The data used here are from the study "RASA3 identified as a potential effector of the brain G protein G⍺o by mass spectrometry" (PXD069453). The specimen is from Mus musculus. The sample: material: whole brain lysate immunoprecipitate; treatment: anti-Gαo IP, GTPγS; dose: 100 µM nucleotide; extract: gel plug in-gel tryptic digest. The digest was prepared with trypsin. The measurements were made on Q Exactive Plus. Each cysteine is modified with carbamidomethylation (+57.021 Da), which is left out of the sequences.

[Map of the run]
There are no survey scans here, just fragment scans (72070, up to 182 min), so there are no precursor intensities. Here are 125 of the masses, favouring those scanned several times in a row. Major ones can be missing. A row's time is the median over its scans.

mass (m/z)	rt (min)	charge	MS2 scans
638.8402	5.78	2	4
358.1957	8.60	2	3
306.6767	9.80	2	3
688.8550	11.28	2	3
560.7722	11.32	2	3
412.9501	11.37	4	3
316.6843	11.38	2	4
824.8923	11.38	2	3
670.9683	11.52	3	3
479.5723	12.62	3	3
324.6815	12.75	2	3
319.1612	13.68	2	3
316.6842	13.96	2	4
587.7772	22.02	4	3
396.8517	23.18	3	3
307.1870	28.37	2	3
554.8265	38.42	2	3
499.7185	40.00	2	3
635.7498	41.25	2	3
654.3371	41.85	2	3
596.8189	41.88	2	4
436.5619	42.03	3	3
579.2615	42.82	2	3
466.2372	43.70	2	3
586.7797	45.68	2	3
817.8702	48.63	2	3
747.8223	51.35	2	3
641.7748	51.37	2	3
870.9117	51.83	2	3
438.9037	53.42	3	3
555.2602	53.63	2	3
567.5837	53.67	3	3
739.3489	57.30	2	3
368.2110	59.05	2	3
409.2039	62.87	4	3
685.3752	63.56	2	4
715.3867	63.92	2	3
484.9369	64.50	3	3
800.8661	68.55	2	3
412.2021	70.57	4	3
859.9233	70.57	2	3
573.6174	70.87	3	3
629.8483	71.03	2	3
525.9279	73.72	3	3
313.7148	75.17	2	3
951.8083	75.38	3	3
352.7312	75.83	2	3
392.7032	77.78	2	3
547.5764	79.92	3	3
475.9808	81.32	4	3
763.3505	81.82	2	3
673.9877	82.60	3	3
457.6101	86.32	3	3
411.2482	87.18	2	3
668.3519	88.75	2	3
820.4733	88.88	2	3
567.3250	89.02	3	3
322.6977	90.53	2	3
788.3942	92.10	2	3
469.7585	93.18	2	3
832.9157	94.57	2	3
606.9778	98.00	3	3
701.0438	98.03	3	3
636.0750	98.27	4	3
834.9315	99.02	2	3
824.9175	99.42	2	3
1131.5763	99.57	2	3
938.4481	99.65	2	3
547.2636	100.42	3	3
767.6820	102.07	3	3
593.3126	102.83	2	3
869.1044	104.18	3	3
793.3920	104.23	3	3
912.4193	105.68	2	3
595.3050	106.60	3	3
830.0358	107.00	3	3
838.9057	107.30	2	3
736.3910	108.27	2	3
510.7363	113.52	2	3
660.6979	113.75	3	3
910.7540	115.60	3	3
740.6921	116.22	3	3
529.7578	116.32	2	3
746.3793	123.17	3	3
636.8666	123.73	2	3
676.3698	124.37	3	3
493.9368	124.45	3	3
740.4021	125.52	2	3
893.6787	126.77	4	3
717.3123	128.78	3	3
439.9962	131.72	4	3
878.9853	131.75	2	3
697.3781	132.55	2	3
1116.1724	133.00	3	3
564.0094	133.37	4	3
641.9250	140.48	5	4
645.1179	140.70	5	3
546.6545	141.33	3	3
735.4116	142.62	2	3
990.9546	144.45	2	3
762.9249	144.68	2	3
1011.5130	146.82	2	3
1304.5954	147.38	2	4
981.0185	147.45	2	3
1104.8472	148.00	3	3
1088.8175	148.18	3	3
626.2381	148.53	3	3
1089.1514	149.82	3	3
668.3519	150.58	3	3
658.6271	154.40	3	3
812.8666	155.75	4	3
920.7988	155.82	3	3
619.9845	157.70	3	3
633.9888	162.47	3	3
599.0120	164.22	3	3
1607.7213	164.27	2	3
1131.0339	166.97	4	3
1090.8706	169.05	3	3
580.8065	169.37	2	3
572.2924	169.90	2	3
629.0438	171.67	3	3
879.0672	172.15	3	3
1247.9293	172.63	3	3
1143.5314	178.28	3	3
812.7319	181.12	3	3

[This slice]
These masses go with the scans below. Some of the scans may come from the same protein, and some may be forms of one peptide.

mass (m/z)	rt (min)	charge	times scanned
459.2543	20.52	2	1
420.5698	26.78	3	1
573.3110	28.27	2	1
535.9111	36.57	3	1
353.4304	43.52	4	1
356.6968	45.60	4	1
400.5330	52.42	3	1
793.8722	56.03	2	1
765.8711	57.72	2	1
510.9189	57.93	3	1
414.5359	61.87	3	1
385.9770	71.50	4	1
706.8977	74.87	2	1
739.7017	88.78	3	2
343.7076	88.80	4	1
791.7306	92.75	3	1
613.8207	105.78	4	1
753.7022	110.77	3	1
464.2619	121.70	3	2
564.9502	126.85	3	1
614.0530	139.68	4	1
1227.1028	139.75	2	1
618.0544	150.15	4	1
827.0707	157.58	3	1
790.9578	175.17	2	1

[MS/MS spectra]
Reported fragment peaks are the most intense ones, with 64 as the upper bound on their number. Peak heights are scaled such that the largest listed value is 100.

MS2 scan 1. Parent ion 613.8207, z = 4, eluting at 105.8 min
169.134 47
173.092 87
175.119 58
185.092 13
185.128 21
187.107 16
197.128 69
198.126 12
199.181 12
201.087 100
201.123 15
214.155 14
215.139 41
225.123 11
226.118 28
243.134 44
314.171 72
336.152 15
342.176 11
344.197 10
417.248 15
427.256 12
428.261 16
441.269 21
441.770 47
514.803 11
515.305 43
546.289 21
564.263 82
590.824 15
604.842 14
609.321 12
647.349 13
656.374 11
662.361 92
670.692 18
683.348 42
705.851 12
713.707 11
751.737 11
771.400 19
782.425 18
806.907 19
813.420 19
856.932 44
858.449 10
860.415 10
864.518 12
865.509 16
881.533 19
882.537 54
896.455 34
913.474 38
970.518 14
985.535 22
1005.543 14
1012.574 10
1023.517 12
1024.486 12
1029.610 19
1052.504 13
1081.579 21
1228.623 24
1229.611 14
Annotation:
ion	m/z
y1	175.119
y3	417.248
y4	546.289
y5	683.348
y5++	342.176
y6	782.425
y7	896.455
y9	1081.579
y10++	590.824
y12++	705.851
y14++	813.420
y15++	856.932
y16++	913.474
y16+++	609.321
y18++	1005.543
y18+++	670.692
y19+++	713.707
b2	201.087
b3	314.171
a2	173.092
internal-LEAL	427.256
Proposed peptide: AELEALLSSKDDVGKNVHELER (firm, 99%)
Protein: Myosin-14 (Myh14, Q6URW6)

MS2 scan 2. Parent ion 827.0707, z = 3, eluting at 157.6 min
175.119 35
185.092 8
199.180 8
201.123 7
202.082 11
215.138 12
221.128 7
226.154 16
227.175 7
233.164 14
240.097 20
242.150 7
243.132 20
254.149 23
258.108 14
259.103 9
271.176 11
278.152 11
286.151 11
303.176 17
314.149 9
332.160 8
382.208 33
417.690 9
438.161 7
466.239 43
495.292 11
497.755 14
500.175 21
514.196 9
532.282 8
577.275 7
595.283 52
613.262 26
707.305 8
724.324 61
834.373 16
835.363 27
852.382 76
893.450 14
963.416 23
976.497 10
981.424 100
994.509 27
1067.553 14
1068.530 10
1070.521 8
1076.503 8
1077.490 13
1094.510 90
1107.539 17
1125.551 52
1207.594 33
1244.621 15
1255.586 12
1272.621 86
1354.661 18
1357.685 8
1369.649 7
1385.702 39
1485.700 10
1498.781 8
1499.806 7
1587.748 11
Annotation: nothing assigned
Proposed peptide: unassigned

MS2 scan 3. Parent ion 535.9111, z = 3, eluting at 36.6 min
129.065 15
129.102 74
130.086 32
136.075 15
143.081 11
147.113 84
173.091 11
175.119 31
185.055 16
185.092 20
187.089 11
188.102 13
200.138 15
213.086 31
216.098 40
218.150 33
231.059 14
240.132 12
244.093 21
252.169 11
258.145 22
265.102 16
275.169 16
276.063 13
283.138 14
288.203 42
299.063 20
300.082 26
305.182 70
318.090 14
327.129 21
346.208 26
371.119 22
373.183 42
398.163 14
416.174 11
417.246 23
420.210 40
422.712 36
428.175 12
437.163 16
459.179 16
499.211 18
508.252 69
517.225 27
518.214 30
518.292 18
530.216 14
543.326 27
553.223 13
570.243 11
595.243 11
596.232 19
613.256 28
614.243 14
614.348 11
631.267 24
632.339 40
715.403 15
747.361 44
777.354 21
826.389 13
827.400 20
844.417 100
Annotation:
ion	m/z
y1	147.113
y2	275.169
y3	346.208
y4	417.246
y5	518.292
y6	632.339
y7	747.361
y8	844.417
y8++	422.712
b2	216.098
b4	459.179
b5	530.216
b6	631.267
y1-H2O	129.102
y1-NH3	130.086
y2-NH3	258.145
b6-H2O	613.256
b6-NH3	614.243
a2	188.102
internal-PDN	327.129
internal-TDQA	416.174
internal-PDNT	428.175
internal-PDNTA	499.211
Proposed peptide: NTDQATMPDNTAAQK (firm, 99%)
Protein: Myosin-14 (Myh14, Q6URW6)

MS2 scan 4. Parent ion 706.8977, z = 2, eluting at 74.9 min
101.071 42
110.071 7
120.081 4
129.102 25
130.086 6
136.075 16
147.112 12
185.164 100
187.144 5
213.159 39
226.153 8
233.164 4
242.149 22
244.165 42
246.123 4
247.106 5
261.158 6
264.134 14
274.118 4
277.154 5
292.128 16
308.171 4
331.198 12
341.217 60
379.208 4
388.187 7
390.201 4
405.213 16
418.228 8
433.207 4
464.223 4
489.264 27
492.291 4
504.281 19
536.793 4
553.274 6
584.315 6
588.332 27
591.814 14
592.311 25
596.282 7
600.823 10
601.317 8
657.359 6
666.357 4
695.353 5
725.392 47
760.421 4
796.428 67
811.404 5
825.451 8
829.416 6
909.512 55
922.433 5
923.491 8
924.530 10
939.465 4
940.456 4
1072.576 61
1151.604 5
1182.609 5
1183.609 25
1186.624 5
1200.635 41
Annotation:
ion	m/z
y1	147.112
y2	244.165
y3	331.198
y4	418.228
y5	489.264
y6	588.332
y7	725.392
y8	796.428
y9	909.512
y10	1072.576
y10++	536.793
y11	1200.635
y11++	600.823
y12++	657.359
b2	213.159
b3	341.217
b4	504.281
b8	924.530
y1-H2O	129.102
y1-NH3	130.086
y2-H2O	226.153
y8-NH3++	390.201
y11-NH3	1183.609
y11-H2O++	591.814
y11-NH3++	592.311
a2	185.164
internal-IQ	242.149
internal-QY-CO	264.134
internal-YL	277.154
internal-QY	292.128
internal-AHV	308.171
internal-AHVA	379.208
internal-IQY	405.213
Imm-Q	101.071
Imm-H	110.071
Imm-Y	136.075
Proposed peptide: VIQYLAHVASSPK (firm, 99%)
Protein: Myosin-14 (Myh14, Q6URW6)

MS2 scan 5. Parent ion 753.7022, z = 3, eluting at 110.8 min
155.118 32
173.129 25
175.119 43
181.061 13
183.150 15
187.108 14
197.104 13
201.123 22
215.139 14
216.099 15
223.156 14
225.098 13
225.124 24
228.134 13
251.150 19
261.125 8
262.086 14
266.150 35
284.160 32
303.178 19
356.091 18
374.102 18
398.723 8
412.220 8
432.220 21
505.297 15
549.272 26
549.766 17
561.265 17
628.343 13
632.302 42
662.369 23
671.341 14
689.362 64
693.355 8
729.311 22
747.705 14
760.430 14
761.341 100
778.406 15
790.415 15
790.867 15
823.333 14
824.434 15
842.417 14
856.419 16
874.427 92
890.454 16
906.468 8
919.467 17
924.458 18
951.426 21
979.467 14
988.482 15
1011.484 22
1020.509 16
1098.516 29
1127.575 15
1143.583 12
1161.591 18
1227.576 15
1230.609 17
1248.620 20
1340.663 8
Annotation:
ion	m/z
y1	175.119
y3	303.178
y4	432.220
y5	561.265
y6	632.302
y7	761.341
y8	874.427
y9	1011.484
y10	1098.516
y10++	549.766
y11	1227.576
y12	1340.663
y16++	924.458
y17++	988.482
b2	284.160
b3	412.220
b4	549.272
b5	662.369
b6	790.415
b7	919.467
b9	1161.591
b10	1248.620
b11++	693.355
y8-H2O	856.419
y14-NH3++	790.867
y17-H2O++	979.467
b2-H2O	266.150
b9-H2O	1143.583
b10-H2O	1230.609
precursor-H2O+++	747.705
internal-SH-CO	197.104
internal-HI-CO	223.156
internal-SH	225.098
internal-HI	251.150
Proposed peptide: [Acetyl]-LQQHIQELESHLEAEEGAR (good, 85%)
Protein: Myosin-14 (Myh14, Q6URW6)

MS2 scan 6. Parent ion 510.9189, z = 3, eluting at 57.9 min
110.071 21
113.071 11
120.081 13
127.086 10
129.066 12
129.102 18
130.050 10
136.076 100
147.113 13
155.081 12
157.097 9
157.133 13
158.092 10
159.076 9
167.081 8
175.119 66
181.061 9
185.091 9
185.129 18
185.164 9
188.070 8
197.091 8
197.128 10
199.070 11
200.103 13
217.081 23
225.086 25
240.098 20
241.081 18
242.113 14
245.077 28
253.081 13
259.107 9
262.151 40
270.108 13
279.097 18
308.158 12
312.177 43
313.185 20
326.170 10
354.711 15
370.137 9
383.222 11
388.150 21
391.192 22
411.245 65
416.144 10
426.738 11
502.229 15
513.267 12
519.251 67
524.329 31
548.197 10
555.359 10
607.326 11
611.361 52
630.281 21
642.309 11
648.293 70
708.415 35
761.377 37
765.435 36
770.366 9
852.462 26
Annotation:
ion	m/z
y1	175.119
y2	262.151
y3	391.192
y4	519.251
y5	648.293
y6	761.377
b2	185.129
b3	313.185
b5	513.267
b6	642.309
b7	770.366
y1-NH3	158.092
y4-NH3	502.229
y5-H2O	630.281
a2	157.133
Proposed peptide: LAQAEEQLEQESR (firm, 99%)
Protein: Myosin-14 (Myh14, Q6URW6)

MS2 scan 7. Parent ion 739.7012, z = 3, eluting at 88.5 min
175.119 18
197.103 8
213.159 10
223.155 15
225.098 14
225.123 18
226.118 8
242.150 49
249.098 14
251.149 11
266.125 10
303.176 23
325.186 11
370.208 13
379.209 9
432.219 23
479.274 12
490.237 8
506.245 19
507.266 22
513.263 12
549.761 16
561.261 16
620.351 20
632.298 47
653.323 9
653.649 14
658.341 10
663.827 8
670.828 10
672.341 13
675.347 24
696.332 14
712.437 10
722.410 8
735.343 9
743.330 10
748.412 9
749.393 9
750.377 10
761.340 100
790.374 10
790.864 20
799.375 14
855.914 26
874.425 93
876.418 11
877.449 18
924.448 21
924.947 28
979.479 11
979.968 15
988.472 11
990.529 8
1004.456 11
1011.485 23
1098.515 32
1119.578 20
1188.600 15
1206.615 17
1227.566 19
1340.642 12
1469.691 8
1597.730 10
Against scan 5, this peptide measures about 42.00 Da lighter. Shared peaks include scan 5's y8, y9, y10, y10++, y11, y12, y16++ and y17++. Moved by the same mass: that scan's b2 to 242.150, b3 to 370.208, b4 to 507.266, b5 to 620.351, b6 to 748.412.
Annotation:
ion	m/z
y1	175.119
y3	303.176
y4	432.219
y5	561.261
y6	632.298
y7	761.340
y8	874.425
y9	1011.485
y9++	506.245
y10	1098.515
y10++	549.761
y11	1227.566
y12	1340.642
y12++	670.828
y13	1469.691
y13++	735.343
y14	1597.730
y14++	799.375
y15++	855.914
y16++	924.448
y17++	988.472
b2	242.150
b3	370.208
b4	507.266
b5	620.351
b6	748.412
b7	877.449
b8	990.529
b9	1119.578
b10	1206.615
b11++	672.341
y7-H2O	743.330
y14-H2O++	790.374
y14-NH3++	790.864
y17-H2O++	979.479
y17-NH3++	979.968
b2-NH3	225.123
b4-NH3	490.237
b10-H2O	1188.600
b11-NH3++	663.827
a4	479.274
internal-SH-CO	197.103
internal-HI-CO	223.155
internal-SH	225.098
internal-HI	251.149
internal-QH	266.125
internal-QHI	379.209
y16++ isotope	924.947
Proposed peptide: LQQHIQELESHLEAEEGAR (firm, 99%)
Protein: Myosin-14 (Myh14, Q6URW6)

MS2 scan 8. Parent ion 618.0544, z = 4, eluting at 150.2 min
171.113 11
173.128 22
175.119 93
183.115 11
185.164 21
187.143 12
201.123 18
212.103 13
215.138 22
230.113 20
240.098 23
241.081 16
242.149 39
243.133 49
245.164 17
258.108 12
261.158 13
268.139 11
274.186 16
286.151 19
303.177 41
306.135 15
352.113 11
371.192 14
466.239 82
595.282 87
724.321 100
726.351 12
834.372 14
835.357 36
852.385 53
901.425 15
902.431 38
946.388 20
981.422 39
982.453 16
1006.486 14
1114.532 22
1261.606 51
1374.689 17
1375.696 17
Annotation:
ion	m/z
y1	175.119
y2	303.177
y3	466.239
y4	595.282
y5	724.321
y6	852.385
y7	981.422
y17++	1114.532
b2	242.149
b11	1375.696
y2-NH3	286.151
y6-H2O	834.372
y6-NH3	835.357
internal-LE-CO	215.138
internal-EQ-CO	230.113
internal-EQ-H2O	240.098
internal-LE	243.133
internal-EQ	258.108
internal-LF	261.158
internal-LEQ	371.192
Proposed peptide: LQQLFNHTM[Oxidation]FVLEQEEYQR (firm, 99%)
Protein: Myosin-14 (Myh14, Q6URW6)

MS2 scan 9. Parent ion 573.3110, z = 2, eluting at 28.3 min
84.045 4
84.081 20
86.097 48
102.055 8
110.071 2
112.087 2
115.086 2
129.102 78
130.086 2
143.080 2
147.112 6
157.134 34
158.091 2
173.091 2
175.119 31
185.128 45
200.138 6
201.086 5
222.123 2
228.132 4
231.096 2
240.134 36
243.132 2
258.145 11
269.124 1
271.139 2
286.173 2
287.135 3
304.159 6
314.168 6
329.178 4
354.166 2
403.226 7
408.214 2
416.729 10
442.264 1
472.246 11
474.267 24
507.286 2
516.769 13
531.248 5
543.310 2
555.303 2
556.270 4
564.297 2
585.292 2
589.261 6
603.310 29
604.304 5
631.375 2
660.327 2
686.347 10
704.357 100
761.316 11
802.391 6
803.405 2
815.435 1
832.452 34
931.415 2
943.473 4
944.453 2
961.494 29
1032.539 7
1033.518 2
Annotation:
ion	m/z
y1	175.119
y2	304.159
y3	403.226
y4	474.267
y5	603.310
y6	704.357
y7	832.452
y7++	416.729
y8	961.494
y9	1032.539
y9++	516.769
b2	185.128
b3	314.168
b4	442.264
b5	543.310
y1-NH3	158.091
y2-NH3	287.135
y5-H2O	585.292
y6-H2O	686.347
y7-NH3	815.435
y7-NH3++	408.214
y8-H2O	943.473
y8-H2O++	472.246
a2	157.134
a3	286.173
internal-AE-CO	173.091
internal-AE	201.086
internal-TE	231.096
internal-EK-H2O	240.134
internal-EK	258.145
Imm-E-H2O	84.045
Imm-K-NH3	84.081
Imm-L/I	86.097
Imm-E	102.055
Imm-R-NH3	112.087
Proposed peptide: LAEKTEAVER (firm, 99%)
Protein: Myosin-14 (Myh14, Q6URW6)

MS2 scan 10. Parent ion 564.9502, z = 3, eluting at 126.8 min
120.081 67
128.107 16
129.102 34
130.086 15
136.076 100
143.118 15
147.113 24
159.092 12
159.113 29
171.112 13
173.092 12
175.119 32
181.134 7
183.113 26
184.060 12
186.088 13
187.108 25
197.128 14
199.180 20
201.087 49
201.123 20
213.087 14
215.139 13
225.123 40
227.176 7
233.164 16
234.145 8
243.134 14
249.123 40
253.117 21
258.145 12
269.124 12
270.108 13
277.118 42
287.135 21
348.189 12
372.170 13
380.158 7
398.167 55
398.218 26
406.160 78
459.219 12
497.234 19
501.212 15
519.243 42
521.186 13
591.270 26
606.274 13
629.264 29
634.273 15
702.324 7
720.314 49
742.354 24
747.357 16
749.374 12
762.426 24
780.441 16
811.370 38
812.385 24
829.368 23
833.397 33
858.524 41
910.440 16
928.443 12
Annotation:
ion	m/z
y1	147.113
y2	234.145
y3	348.189
y5	591.270
y6	720.314
y7	833.397
b2	277.118
b3	406.160
b4	521.186
b5	634.273
b6	747.357
y1-H2O	129.102
y1-NH3	130.086
y4-NH3	459.219
y5-H2O++	287.135
a2	249.123
a5	606.274
Imm-F	120.081
Proposed peptide: FEEDLLLLEDQNSK (firm, 99%)
Protein: Myosin-14 (Myh14, Q6URW6)

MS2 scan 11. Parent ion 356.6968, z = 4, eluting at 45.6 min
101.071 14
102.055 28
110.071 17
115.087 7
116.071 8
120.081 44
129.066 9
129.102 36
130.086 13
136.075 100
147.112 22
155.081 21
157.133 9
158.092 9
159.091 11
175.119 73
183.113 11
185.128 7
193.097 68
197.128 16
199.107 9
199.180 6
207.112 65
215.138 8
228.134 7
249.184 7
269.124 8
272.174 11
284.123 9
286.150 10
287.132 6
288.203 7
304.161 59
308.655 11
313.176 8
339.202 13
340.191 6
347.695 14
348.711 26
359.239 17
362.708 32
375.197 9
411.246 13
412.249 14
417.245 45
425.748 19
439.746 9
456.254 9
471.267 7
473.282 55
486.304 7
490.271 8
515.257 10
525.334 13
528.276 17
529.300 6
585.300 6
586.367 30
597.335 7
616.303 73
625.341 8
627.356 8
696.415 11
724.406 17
Annotation:
ion	m/z
y1	175.119
y2	304.161
y3	417.245
y12+++	456.254
b4	471.267
b6	625.341
b6++	313.176
b7	724.406
b7++	362.708
b9++	439.746
y1-NH3	158.092
y2-H2O	286.150
y2-NH3	287.132
y4-H2O	528.276
y5-H2O	585.300
a7	696.415
internal-EPG	284.123
Imm-E	102.055
Proposed peptide: GRKEPGVPGELER (firm, 99%)
Protein: a variant or close relative of Myosin-14 (Myh14, Q6URW6)

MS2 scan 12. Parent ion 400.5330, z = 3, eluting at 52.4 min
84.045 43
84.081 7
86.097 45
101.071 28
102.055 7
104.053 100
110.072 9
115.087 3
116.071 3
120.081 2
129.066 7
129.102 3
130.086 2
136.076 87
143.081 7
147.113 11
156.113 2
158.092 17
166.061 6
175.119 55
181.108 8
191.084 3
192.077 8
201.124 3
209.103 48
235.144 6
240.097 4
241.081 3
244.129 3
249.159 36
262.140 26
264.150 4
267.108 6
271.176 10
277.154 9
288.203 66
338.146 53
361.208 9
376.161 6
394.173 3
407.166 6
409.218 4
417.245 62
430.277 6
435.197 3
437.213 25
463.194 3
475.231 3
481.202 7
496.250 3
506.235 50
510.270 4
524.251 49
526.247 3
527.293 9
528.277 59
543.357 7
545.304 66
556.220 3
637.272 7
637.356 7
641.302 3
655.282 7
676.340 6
Annotation:
ion	m/z
y1	175.119
y2	288.203
y3	417.245
y4	545.304
y5	676.340
y8++	496.250
b2	209.103
b3	338.146
b4	437.213
b5	524.251
b6	655.282
y1-NH3	158.092
y2-NH3	271.176
y4-H2O	527.293
y4-NH3	528.277
y4-H2O++	264.150
b5-H2O	506.235
b6-H2O	637.272
a2	181.108
a4	409.218
internal-HE	267.108
Imm-E-H2O	84.045
Imm-L/I	86.097
Imm-Q	101.071
Imm-E	102.055
Imm-M	104.053
Imm-H	110.072
Proposed peptide: AHEVSMQELR (firm, 99%)
Protein: Myosin-14 (Myh14, Q6URW6)

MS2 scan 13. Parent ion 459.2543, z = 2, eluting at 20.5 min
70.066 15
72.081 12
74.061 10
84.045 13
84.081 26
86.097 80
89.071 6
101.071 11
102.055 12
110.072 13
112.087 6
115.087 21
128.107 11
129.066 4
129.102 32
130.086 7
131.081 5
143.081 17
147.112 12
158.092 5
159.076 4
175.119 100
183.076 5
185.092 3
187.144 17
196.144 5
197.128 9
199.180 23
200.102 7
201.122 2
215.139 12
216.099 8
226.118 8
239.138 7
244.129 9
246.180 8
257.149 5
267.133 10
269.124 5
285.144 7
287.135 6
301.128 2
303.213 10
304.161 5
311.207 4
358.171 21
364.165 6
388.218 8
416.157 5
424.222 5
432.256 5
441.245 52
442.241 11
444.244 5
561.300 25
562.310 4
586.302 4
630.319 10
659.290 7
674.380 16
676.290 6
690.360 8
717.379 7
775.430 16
Annotation:
ion	m/z
y1	175.119
y2	303.213
y3	432.256
y4	561.300
y5	674.380
y6	775.430
y6++	388.218
b2	143.081
b3	244.129
y1-NH3	158.092
b3-H2O	226.118
a2	115.087
Imm-T	74.061
Imm-E-H2O	84.045
Imm-K-NH3	84.081
Imm-L/I	86.097
Imm-E	102.055
Imm-R-NH3	112.087
Proposed peptide: AATLEEKR (firm, 99%)
Protein: Myosin-14 (Myh14, Q6URW6)

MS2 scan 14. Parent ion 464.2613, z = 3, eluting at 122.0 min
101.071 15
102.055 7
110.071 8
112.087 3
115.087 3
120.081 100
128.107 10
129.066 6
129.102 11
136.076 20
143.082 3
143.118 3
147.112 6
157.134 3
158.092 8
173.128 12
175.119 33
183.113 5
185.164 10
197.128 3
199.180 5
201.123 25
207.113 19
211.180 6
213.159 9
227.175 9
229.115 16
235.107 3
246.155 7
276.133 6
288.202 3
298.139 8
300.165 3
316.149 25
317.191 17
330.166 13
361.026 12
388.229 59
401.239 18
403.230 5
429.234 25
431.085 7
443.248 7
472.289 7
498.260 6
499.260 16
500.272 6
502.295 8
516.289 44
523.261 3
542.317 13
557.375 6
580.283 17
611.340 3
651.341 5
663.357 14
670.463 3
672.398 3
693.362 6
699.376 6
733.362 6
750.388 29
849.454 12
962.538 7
Annotation:
ion	m/z
y1	175.119
y2	246.155
y3	317.191
y4	388.229
y5	516.289
y6	663.357
y7	750.388
y8	849.454
y9	962.538
b2	201.123
b3	316.149
b4	429.234
b5	542.317
y1-NH3	158.092
y3-NH3	300.165
y5-NH3	499.260
y7-NH3	733.362
b2-H2O	183.113
b3-H2O	298.139
a2	173.128
a4	401.239
internal-AA-CO	115.087
internal-AA	143.082
internal-IV-CO	185.164
internal-II-CO	199.180
internal-SF-CO	207.113
internal-IV	213.159
internal-II	227.175
internal-SF	235.107
internal-FQ	276.133
internal-TDI	330.166
internal-TDII	443.248
Imm-Q	101.071
Imm-R-NH3	112.087
Imm-F	120.081
Proposed peptide: VTDIIVSFQAAAR (firm, 99%)
Protein: Myosin-14 (Myh14, Q6URW6)

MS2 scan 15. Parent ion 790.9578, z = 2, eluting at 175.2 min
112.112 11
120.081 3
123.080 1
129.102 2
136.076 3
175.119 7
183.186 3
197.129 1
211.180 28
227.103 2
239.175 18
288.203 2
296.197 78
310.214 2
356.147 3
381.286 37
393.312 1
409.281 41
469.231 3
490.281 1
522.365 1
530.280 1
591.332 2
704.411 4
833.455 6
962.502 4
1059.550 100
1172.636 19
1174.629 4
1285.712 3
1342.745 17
Annotation:
ion	m/z
y1	175.119
y2	288.203
y4	490.281
y5	591.332
y6	704.411
y7	833.455
y8	962.502
y9	1059.550
y9++	530.280
y10	1172.636
y11	1285.712
y12	1342.745
b2	239.175
b3	296.197
b4	409.281
b5	522.365
a2	211.180
a4	381.286
internal-PE	227.103
internal-PEE	356.147
internal-LPEE	469.231
Proposed peptide: [Delta:H(2)C(2)]-VLGLLPEEITAMLR (good, 85%)
Protein: Myosin-14 (Myh14, Q6URW6)

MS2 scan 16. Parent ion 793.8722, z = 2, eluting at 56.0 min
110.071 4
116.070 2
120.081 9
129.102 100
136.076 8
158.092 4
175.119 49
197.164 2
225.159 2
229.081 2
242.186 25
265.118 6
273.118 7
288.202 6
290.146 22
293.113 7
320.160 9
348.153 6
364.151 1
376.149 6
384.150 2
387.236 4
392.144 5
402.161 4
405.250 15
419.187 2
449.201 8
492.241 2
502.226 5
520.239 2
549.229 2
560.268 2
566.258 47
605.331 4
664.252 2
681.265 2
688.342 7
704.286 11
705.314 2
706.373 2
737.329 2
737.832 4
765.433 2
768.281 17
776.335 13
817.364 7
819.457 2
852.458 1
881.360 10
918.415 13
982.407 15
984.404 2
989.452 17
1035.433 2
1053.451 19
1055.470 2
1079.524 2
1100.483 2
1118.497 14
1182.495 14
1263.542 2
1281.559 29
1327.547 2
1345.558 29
Annotation:
ion	m/z
y1	175.119
y2	290.146
y3	419.187
y6	768.281
y7	881.360
y8	982.407
y9	1053.451
y10	1182.495
y11	1345.558
y12++	737.329
b2	242.186
b3	405.250
b5	605.331
b6	706.373
b7	819.457
y1-NH3	158.092
y2-NH3	273.118
y3-NH3	402.161
y4-CH4SO	502.226
y6-CH4SO	704.286
y7-CH4SO	817.364
y8-CH4SO	918.415
y9-CH4SO	989.452
y9-H2O	1035.433
y10-CH4SO	1118.497
y11-CH4SO	1281.559
y11-H2O	1327.547
b2-NH3	225.159
b3-H2O	387.236
internal-YE-CO	265.118
internal-YE	293.113
internal-YEA	364.151
internal-KYEA	492.241
Imm-Y	136.076
y12++ isotope	737.832
Proposed peptide: LKYEATISDM[Oxidation]EDR (firm, 99%)
Protein: Myosin-14 (Myh14, Q6URW6)

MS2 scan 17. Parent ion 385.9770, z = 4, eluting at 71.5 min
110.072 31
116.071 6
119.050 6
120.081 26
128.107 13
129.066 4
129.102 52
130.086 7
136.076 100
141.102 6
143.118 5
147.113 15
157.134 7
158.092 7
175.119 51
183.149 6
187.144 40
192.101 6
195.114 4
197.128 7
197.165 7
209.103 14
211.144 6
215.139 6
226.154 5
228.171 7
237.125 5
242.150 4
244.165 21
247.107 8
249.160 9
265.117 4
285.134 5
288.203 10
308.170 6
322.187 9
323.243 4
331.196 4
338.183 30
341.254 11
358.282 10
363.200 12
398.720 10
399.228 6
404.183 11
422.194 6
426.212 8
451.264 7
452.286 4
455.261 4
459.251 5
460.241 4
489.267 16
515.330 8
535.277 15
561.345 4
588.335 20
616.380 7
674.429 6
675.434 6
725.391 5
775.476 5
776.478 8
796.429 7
Against scan 4, this peptide measures about 128.10 Da heavier. The peaks in common include that scan's y1, y2, y3, y5, y6, y7 and y8. Moved by the same mass: that scan's b2 to 341.254 (b3 here).
Annotation:
ion	m/z
y1	147.113
y2	244.165
y3	331.196
y5	489.267
y6	588.335
y7	725.391
y7++	363.200
y8	796.429
y8++	398.720
y9++	455.261
b2	228.171
b3	341.254
y1-H2O	129.102
y1-NH3	130.086
b2-NH3	211.144
b3-H2O	323.243
b4-NH3	452.286
b4-H2O++	226.154
internal-AHV	308.170
internal-LAH	322.187
Imm-H	110.072
Imm-Y	136.076
Proposed peptide: KVIQYLAHVASSPK (firm, 99%)
Protein: Myosin-14 (Myh14, Q6URW6)

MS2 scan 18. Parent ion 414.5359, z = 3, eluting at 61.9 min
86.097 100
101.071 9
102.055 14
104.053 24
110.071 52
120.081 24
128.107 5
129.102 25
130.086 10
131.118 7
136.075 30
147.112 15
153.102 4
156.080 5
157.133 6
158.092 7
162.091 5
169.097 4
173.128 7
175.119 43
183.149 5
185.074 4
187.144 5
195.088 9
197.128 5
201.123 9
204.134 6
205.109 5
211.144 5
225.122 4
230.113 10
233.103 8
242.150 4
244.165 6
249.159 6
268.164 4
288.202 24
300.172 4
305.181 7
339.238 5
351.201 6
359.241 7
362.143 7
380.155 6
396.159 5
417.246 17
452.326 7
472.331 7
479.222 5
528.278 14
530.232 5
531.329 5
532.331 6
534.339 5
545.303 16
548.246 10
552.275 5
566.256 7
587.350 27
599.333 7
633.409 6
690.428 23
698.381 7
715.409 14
Relative to scan 12, the neutral mass is about 42.01 Da heavier. Recurring here: scan 12's y1, y2, y3 and y4. Moved by the same mass: that scan's b3 to 380.155, b4 to 479.222, b5 to 566.256.
Annotation:
ion	m/z
y1	175.119
y2	288.202
y3	417.246
y4	545.303
b3	380.155
b4	479.222
b5	566.256
y1-NH3	158.092
y4-NH3	528.278
b2-H2O	233.103
b3-H2O	362.143
b5-H2O	548.246
Imm-L/I	86.097
Imm-Q	101.071
Imm-E	102.055
Imm-M	104.053
Imm-H	110.071
Proposed peptide: [Acetyl]-AHEVSMQELR (good, 85%)
Protein: Myosin-14 (Myh14, Q6URW6)

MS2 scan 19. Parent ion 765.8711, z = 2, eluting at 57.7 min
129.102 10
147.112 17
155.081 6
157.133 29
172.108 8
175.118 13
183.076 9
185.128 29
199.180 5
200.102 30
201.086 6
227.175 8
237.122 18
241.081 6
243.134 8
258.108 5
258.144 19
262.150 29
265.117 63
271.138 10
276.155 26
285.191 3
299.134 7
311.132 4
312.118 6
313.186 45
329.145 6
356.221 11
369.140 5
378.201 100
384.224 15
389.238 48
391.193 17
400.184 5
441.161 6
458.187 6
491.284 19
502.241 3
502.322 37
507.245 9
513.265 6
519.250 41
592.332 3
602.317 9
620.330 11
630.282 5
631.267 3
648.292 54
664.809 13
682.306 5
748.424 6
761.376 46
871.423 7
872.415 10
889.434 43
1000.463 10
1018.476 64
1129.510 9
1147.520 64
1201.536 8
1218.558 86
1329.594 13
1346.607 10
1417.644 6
The same neutral mass as scan 6, in a different charge state and at about the same time. Recurring here: scan 6's b3, b5, y1, y2, y3, y4, y5 and y6.
Annotation:
ion	m/z
y1	175.118
y2	262.150
y3	391.193
y4	519.250
y5	648.292
y6	761.376
y7	889.434
y8	1018.476
y9	1147.520
y10	1218.558
y11	1346.607
y12	1417.644
b2	185.128
b3	313.186
b4	384.224
b5	513.265
y5-H2O	630.282
y5-NH3	631.267
y7-H2O	871.423
y7-NH3	872.415
y8-H2O	1000.463
y9-H2O	1129.510
y10-NH3	1201.536
y11-NH3	1329.594
y11-H2O++	664.809
a2	157.133
a3	285.191
internal-AQ-CO	172.108
internal-AE-H2O	183.076
internal-AQ	200.102
internal-AE	201.086
internal-LE	243.134
internal-EQ	258.108
internal-AQA	271.138
internal-QAE-H2O	311.132
internal-QAE	329.145
internal-AQAE	400.184
internal-QAEE	458.187
Proposed peptide: LAQAEEQLEQESR (firm, 99%)
Protein: Myosin-14 (Myh14, Q6URW6)

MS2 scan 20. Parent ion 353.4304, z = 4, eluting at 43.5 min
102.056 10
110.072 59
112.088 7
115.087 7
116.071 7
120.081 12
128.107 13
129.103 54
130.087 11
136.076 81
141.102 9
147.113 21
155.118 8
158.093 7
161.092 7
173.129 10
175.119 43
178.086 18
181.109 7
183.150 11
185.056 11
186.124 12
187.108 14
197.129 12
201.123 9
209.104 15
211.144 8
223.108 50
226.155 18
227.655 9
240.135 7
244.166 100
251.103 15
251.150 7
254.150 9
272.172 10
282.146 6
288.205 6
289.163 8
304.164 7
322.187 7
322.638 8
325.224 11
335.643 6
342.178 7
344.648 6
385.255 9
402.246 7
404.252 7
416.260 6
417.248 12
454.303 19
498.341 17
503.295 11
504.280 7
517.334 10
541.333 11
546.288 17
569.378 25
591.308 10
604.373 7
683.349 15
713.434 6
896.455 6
Compared with scan 1, the neutral mass is about 1041.56 Da lighter. Recurring here: scan 1's y1, y3, y4, y5, y5++ and y7.
Annotation:
ion	m/z
y1	175.119
y2	304.164
y3	417.248
y4	546.288
y5	683.349
y5++	342.178
y7	896.455
y1-NH3	158.093
Imm-E	102.056
Imm-H	110.072
Imm-R-NH3	112.088
Proposed peptide: DDVGKNVHELER (firm, 99%)
Protein: Myosin-14 (Myh14, Q6URW6)

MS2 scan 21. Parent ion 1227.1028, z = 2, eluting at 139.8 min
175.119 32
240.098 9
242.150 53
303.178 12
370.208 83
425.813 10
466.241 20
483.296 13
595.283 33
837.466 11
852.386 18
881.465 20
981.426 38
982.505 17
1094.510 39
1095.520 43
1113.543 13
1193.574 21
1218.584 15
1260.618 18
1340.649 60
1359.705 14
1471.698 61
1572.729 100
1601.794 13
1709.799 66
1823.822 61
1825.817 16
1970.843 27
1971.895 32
Relative to scan 8, this peptide measures about 16.00 Da lighter. Recurring here: that scan's b2, y1, y2, y3, y4, y6 and y7. Moved by the same mass: scan 8's b11 to 1359.705.
Annotation:
ion	m/z
y1	175.119
y2	303.178
y3	466.241
y4	595.283
y6	852.386
y7	981.426
y8	1094.510
y9	1193.574
y10	1340.649
y11	1471.698
y12	1572.729
y13	1709.799
y14	1823.822
b2	242.150
b3	370.208
b4	483.296
b7	881.465
b8	982.505
b9	1113.543
b10	1260.618
b11	1359.705
b13	1601.794
precursor-NH3++	1218.584
y8 isotope	1095.520
Proposed peptide: LQQLFNHTMFVLEQEEYQR (firm, 99%)
Protein: Myosin-14 (Myh14, Q6URW6)

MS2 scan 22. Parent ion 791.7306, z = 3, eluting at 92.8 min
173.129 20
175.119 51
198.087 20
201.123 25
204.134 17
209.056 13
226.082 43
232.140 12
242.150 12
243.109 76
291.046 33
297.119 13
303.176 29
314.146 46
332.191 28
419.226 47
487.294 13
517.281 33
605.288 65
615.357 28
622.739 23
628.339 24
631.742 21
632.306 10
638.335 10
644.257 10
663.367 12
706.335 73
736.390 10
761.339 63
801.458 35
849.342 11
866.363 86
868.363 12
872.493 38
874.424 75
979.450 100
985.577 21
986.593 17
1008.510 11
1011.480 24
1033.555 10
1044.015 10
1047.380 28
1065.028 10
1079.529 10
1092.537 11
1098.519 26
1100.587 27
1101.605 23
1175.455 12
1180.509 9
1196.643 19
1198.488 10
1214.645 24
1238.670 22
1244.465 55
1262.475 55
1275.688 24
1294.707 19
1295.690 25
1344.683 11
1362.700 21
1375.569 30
Relative to scan 7, this peptide measures about 156.09 Da heavier. The peaks in common include scan 7's y1, y3, y6, y7, y8, y9 and y10. Shifted by that mass: scan 7's b4 to 663.367 (b5 here), b7 to 1033.555 (b8 here), b9 to 1275.688 (b10 here), b10 to 1362.700 (b11 here).
Annotation:
ion	m/z
y1	175.119
y3	303.176
y6	632.306
y7	761.339
y8	874.424
y9	1011.480
y10	1098.519
b5	663.367
b5++	332.191
b8	1033.555
b8++	517.281
b10	1275.688
b10++	638.335
b11	1362.700
y11-H2O++	605.288
b11-H2O	1344.683
Proposed peptide: RLQQHIQELESHLEAEEGAR (good, 90%)
Protein: Myosin-14 (Myh14, Q6URW6)

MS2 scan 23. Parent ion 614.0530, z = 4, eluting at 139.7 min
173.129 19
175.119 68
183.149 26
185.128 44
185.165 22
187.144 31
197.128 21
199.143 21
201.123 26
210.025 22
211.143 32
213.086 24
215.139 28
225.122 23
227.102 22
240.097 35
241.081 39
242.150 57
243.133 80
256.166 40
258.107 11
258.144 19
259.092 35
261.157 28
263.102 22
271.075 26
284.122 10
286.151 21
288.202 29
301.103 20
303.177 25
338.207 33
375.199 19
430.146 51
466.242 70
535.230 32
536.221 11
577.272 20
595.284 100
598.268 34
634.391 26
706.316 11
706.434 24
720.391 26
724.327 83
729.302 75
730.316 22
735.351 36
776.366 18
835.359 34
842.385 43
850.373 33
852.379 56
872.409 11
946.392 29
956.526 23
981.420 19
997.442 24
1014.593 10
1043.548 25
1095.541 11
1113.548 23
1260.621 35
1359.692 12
Same neutral mass as scan 21, at another charge and at about the same time. The peaks in common include scan 21's b10, b11, y1, y2, y3, y4, y6 and y7.
Annotation:
ion	m/z
y1	175.119
y2	303.177
y3	466.242
y4	595.284
y5	724.327
y6	852.379
y7	981.420
b2	242.150
b9	1113.548
b10	1260.621
b11	1359.692
y2-NH3	286.151
y4-H2O	577.272
y5-H2O	706.316
y6-NH3	835.359
b2-NH3	225.122
b9-H2O	1095.541
Proposed peptide: LQQLFNHTMFVLEQEEYQR (firm, 99%)
Protein: Myosin-14 (Myh14, Q6URW6)

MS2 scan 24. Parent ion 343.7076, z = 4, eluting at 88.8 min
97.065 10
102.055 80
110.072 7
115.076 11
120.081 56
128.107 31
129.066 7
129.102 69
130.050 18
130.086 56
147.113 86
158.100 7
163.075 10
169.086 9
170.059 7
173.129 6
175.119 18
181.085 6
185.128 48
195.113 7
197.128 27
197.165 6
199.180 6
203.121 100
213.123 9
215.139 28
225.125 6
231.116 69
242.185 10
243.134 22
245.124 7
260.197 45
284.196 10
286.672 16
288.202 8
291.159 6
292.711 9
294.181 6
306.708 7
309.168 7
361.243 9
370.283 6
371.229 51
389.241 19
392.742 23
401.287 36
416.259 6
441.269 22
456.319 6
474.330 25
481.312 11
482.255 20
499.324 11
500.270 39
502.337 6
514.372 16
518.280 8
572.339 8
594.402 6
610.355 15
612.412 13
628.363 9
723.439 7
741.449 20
Annotation:
ion	m/z
y1	147.113
y2	260.197
y3	389.241
y4	518.280
b2++	129.102
b3	370.283
b4	499.324
b5	612.412
b5++	306.708
b6	741.449
b6++	371.229
y1-NH3	130.086
y2-H2O	242.185
y4-H2O	500.270
b4-H2O	481.312
b5-H2O	594.402
b6-H2O	723.439
Imm-E	102.055
Proposed peptide: KKLELELEELK (firm, 99%)
Protein: Myosin-14 (Myh14, Q6URW6)

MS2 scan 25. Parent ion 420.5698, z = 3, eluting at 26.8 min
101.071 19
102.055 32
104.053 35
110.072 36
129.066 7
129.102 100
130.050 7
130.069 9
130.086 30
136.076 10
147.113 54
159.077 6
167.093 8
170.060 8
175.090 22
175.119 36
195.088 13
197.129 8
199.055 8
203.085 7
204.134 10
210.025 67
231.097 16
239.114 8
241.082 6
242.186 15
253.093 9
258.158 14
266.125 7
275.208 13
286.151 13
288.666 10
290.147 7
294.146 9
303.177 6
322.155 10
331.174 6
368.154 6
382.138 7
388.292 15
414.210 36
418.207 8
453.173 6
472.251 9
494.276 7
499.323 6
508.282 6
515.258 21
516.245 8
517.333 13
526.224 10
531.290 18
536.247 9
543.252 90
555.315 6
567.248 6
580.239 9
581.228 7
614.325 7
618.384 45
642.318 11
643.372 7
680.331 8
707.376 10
Annotation:
ion	m/z
y1	147.113
y2	275.208
y3	388.292
y4	517.333
y5	618.384
b2	286.151
b3	414.210
b4	543.252
b5	642.318
y1-H2O	129.102
y1-NH3	130.086
y4-H2O	499.323
b4-NH3	526.224
a2	258.158
a4	515.258
a5	614.325
Imm-Q	101.071
Imm-E	102.055
Proposed peptide: REQEVTELKK (firm, 99%)
Protein: Myosin-14 (Myh14, Q6URW6)

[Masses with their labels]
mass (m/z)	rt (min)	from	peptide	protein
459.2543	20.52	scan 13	AATLEEKR	Myh14
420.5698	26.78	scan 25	REQEVTELKK	Myh14
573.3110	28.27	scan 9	LAEKTEAVER	Myh14
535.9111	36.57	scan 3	NTDQATMPDNTAAQK	Myh14
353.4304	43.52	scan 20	DDVGKNVHELER	Myh14
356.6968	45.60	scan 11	GRKEPGVPGELER	a variant or close relative of Myh14
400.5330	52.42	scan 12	AHEVSMQELR	Myh14
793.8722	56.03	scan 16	LKYEATISDM[Oxidation]EDR	Myh14
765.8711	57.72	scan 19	LAQAEEQLEQESR	Myh14
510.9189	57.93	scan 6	LAQAEEQLEQESR	Myh14
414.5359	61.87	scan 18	[Acetyl]-AHEVSMQELR	Myh14
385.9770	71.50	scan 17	KVIQYLAHVASSPK	Myh14
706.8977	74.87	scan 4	VIQYLAHVASSPK	Myh14
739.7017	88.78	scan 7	LQQHIQELESHLEAEEGAR	Myh14
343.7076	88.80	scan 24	KKLELELEELK	Myh14
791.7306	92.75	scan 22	RLQQHIQELESHLEAEEGAR	Myh14
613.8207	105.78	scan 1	AELEALLSSKDDVGKNVHELER	Myh14
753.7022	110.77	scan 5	[Acetyl]-LQQHIQELESHLEAEEGAR	Myh14
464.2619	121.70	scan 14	VTDIIVSFQAAAR	Myh14
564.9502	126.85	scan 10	FEEDLLLLEDQNSK	Myh14
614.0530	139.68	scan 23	LQQLFNHTMFVLEQEEYQR	Myh14
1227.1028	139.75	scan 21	LQQLFNHTMFVLEQEEYQR	Myh14
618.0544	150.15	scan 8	LQQLFNHTM[Oxidation]FVLEQEEYQR	Myh14
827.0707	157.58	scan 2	unknown	-
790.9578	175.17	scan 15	[Delta:H(2)C(2)]-VLGLLPEEITAMLR	Myh14

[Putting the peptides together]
- Scans 1, 3, 4, 5, 6, 7, 8, 9, 10, 11, 12, 13, 14, 15, 16, 17, 18, 19, 20, 21, 22, 23, 24 and 25: 19 peptides of Myosin-14 (Myh14, Q6URW6) or of its close relatives.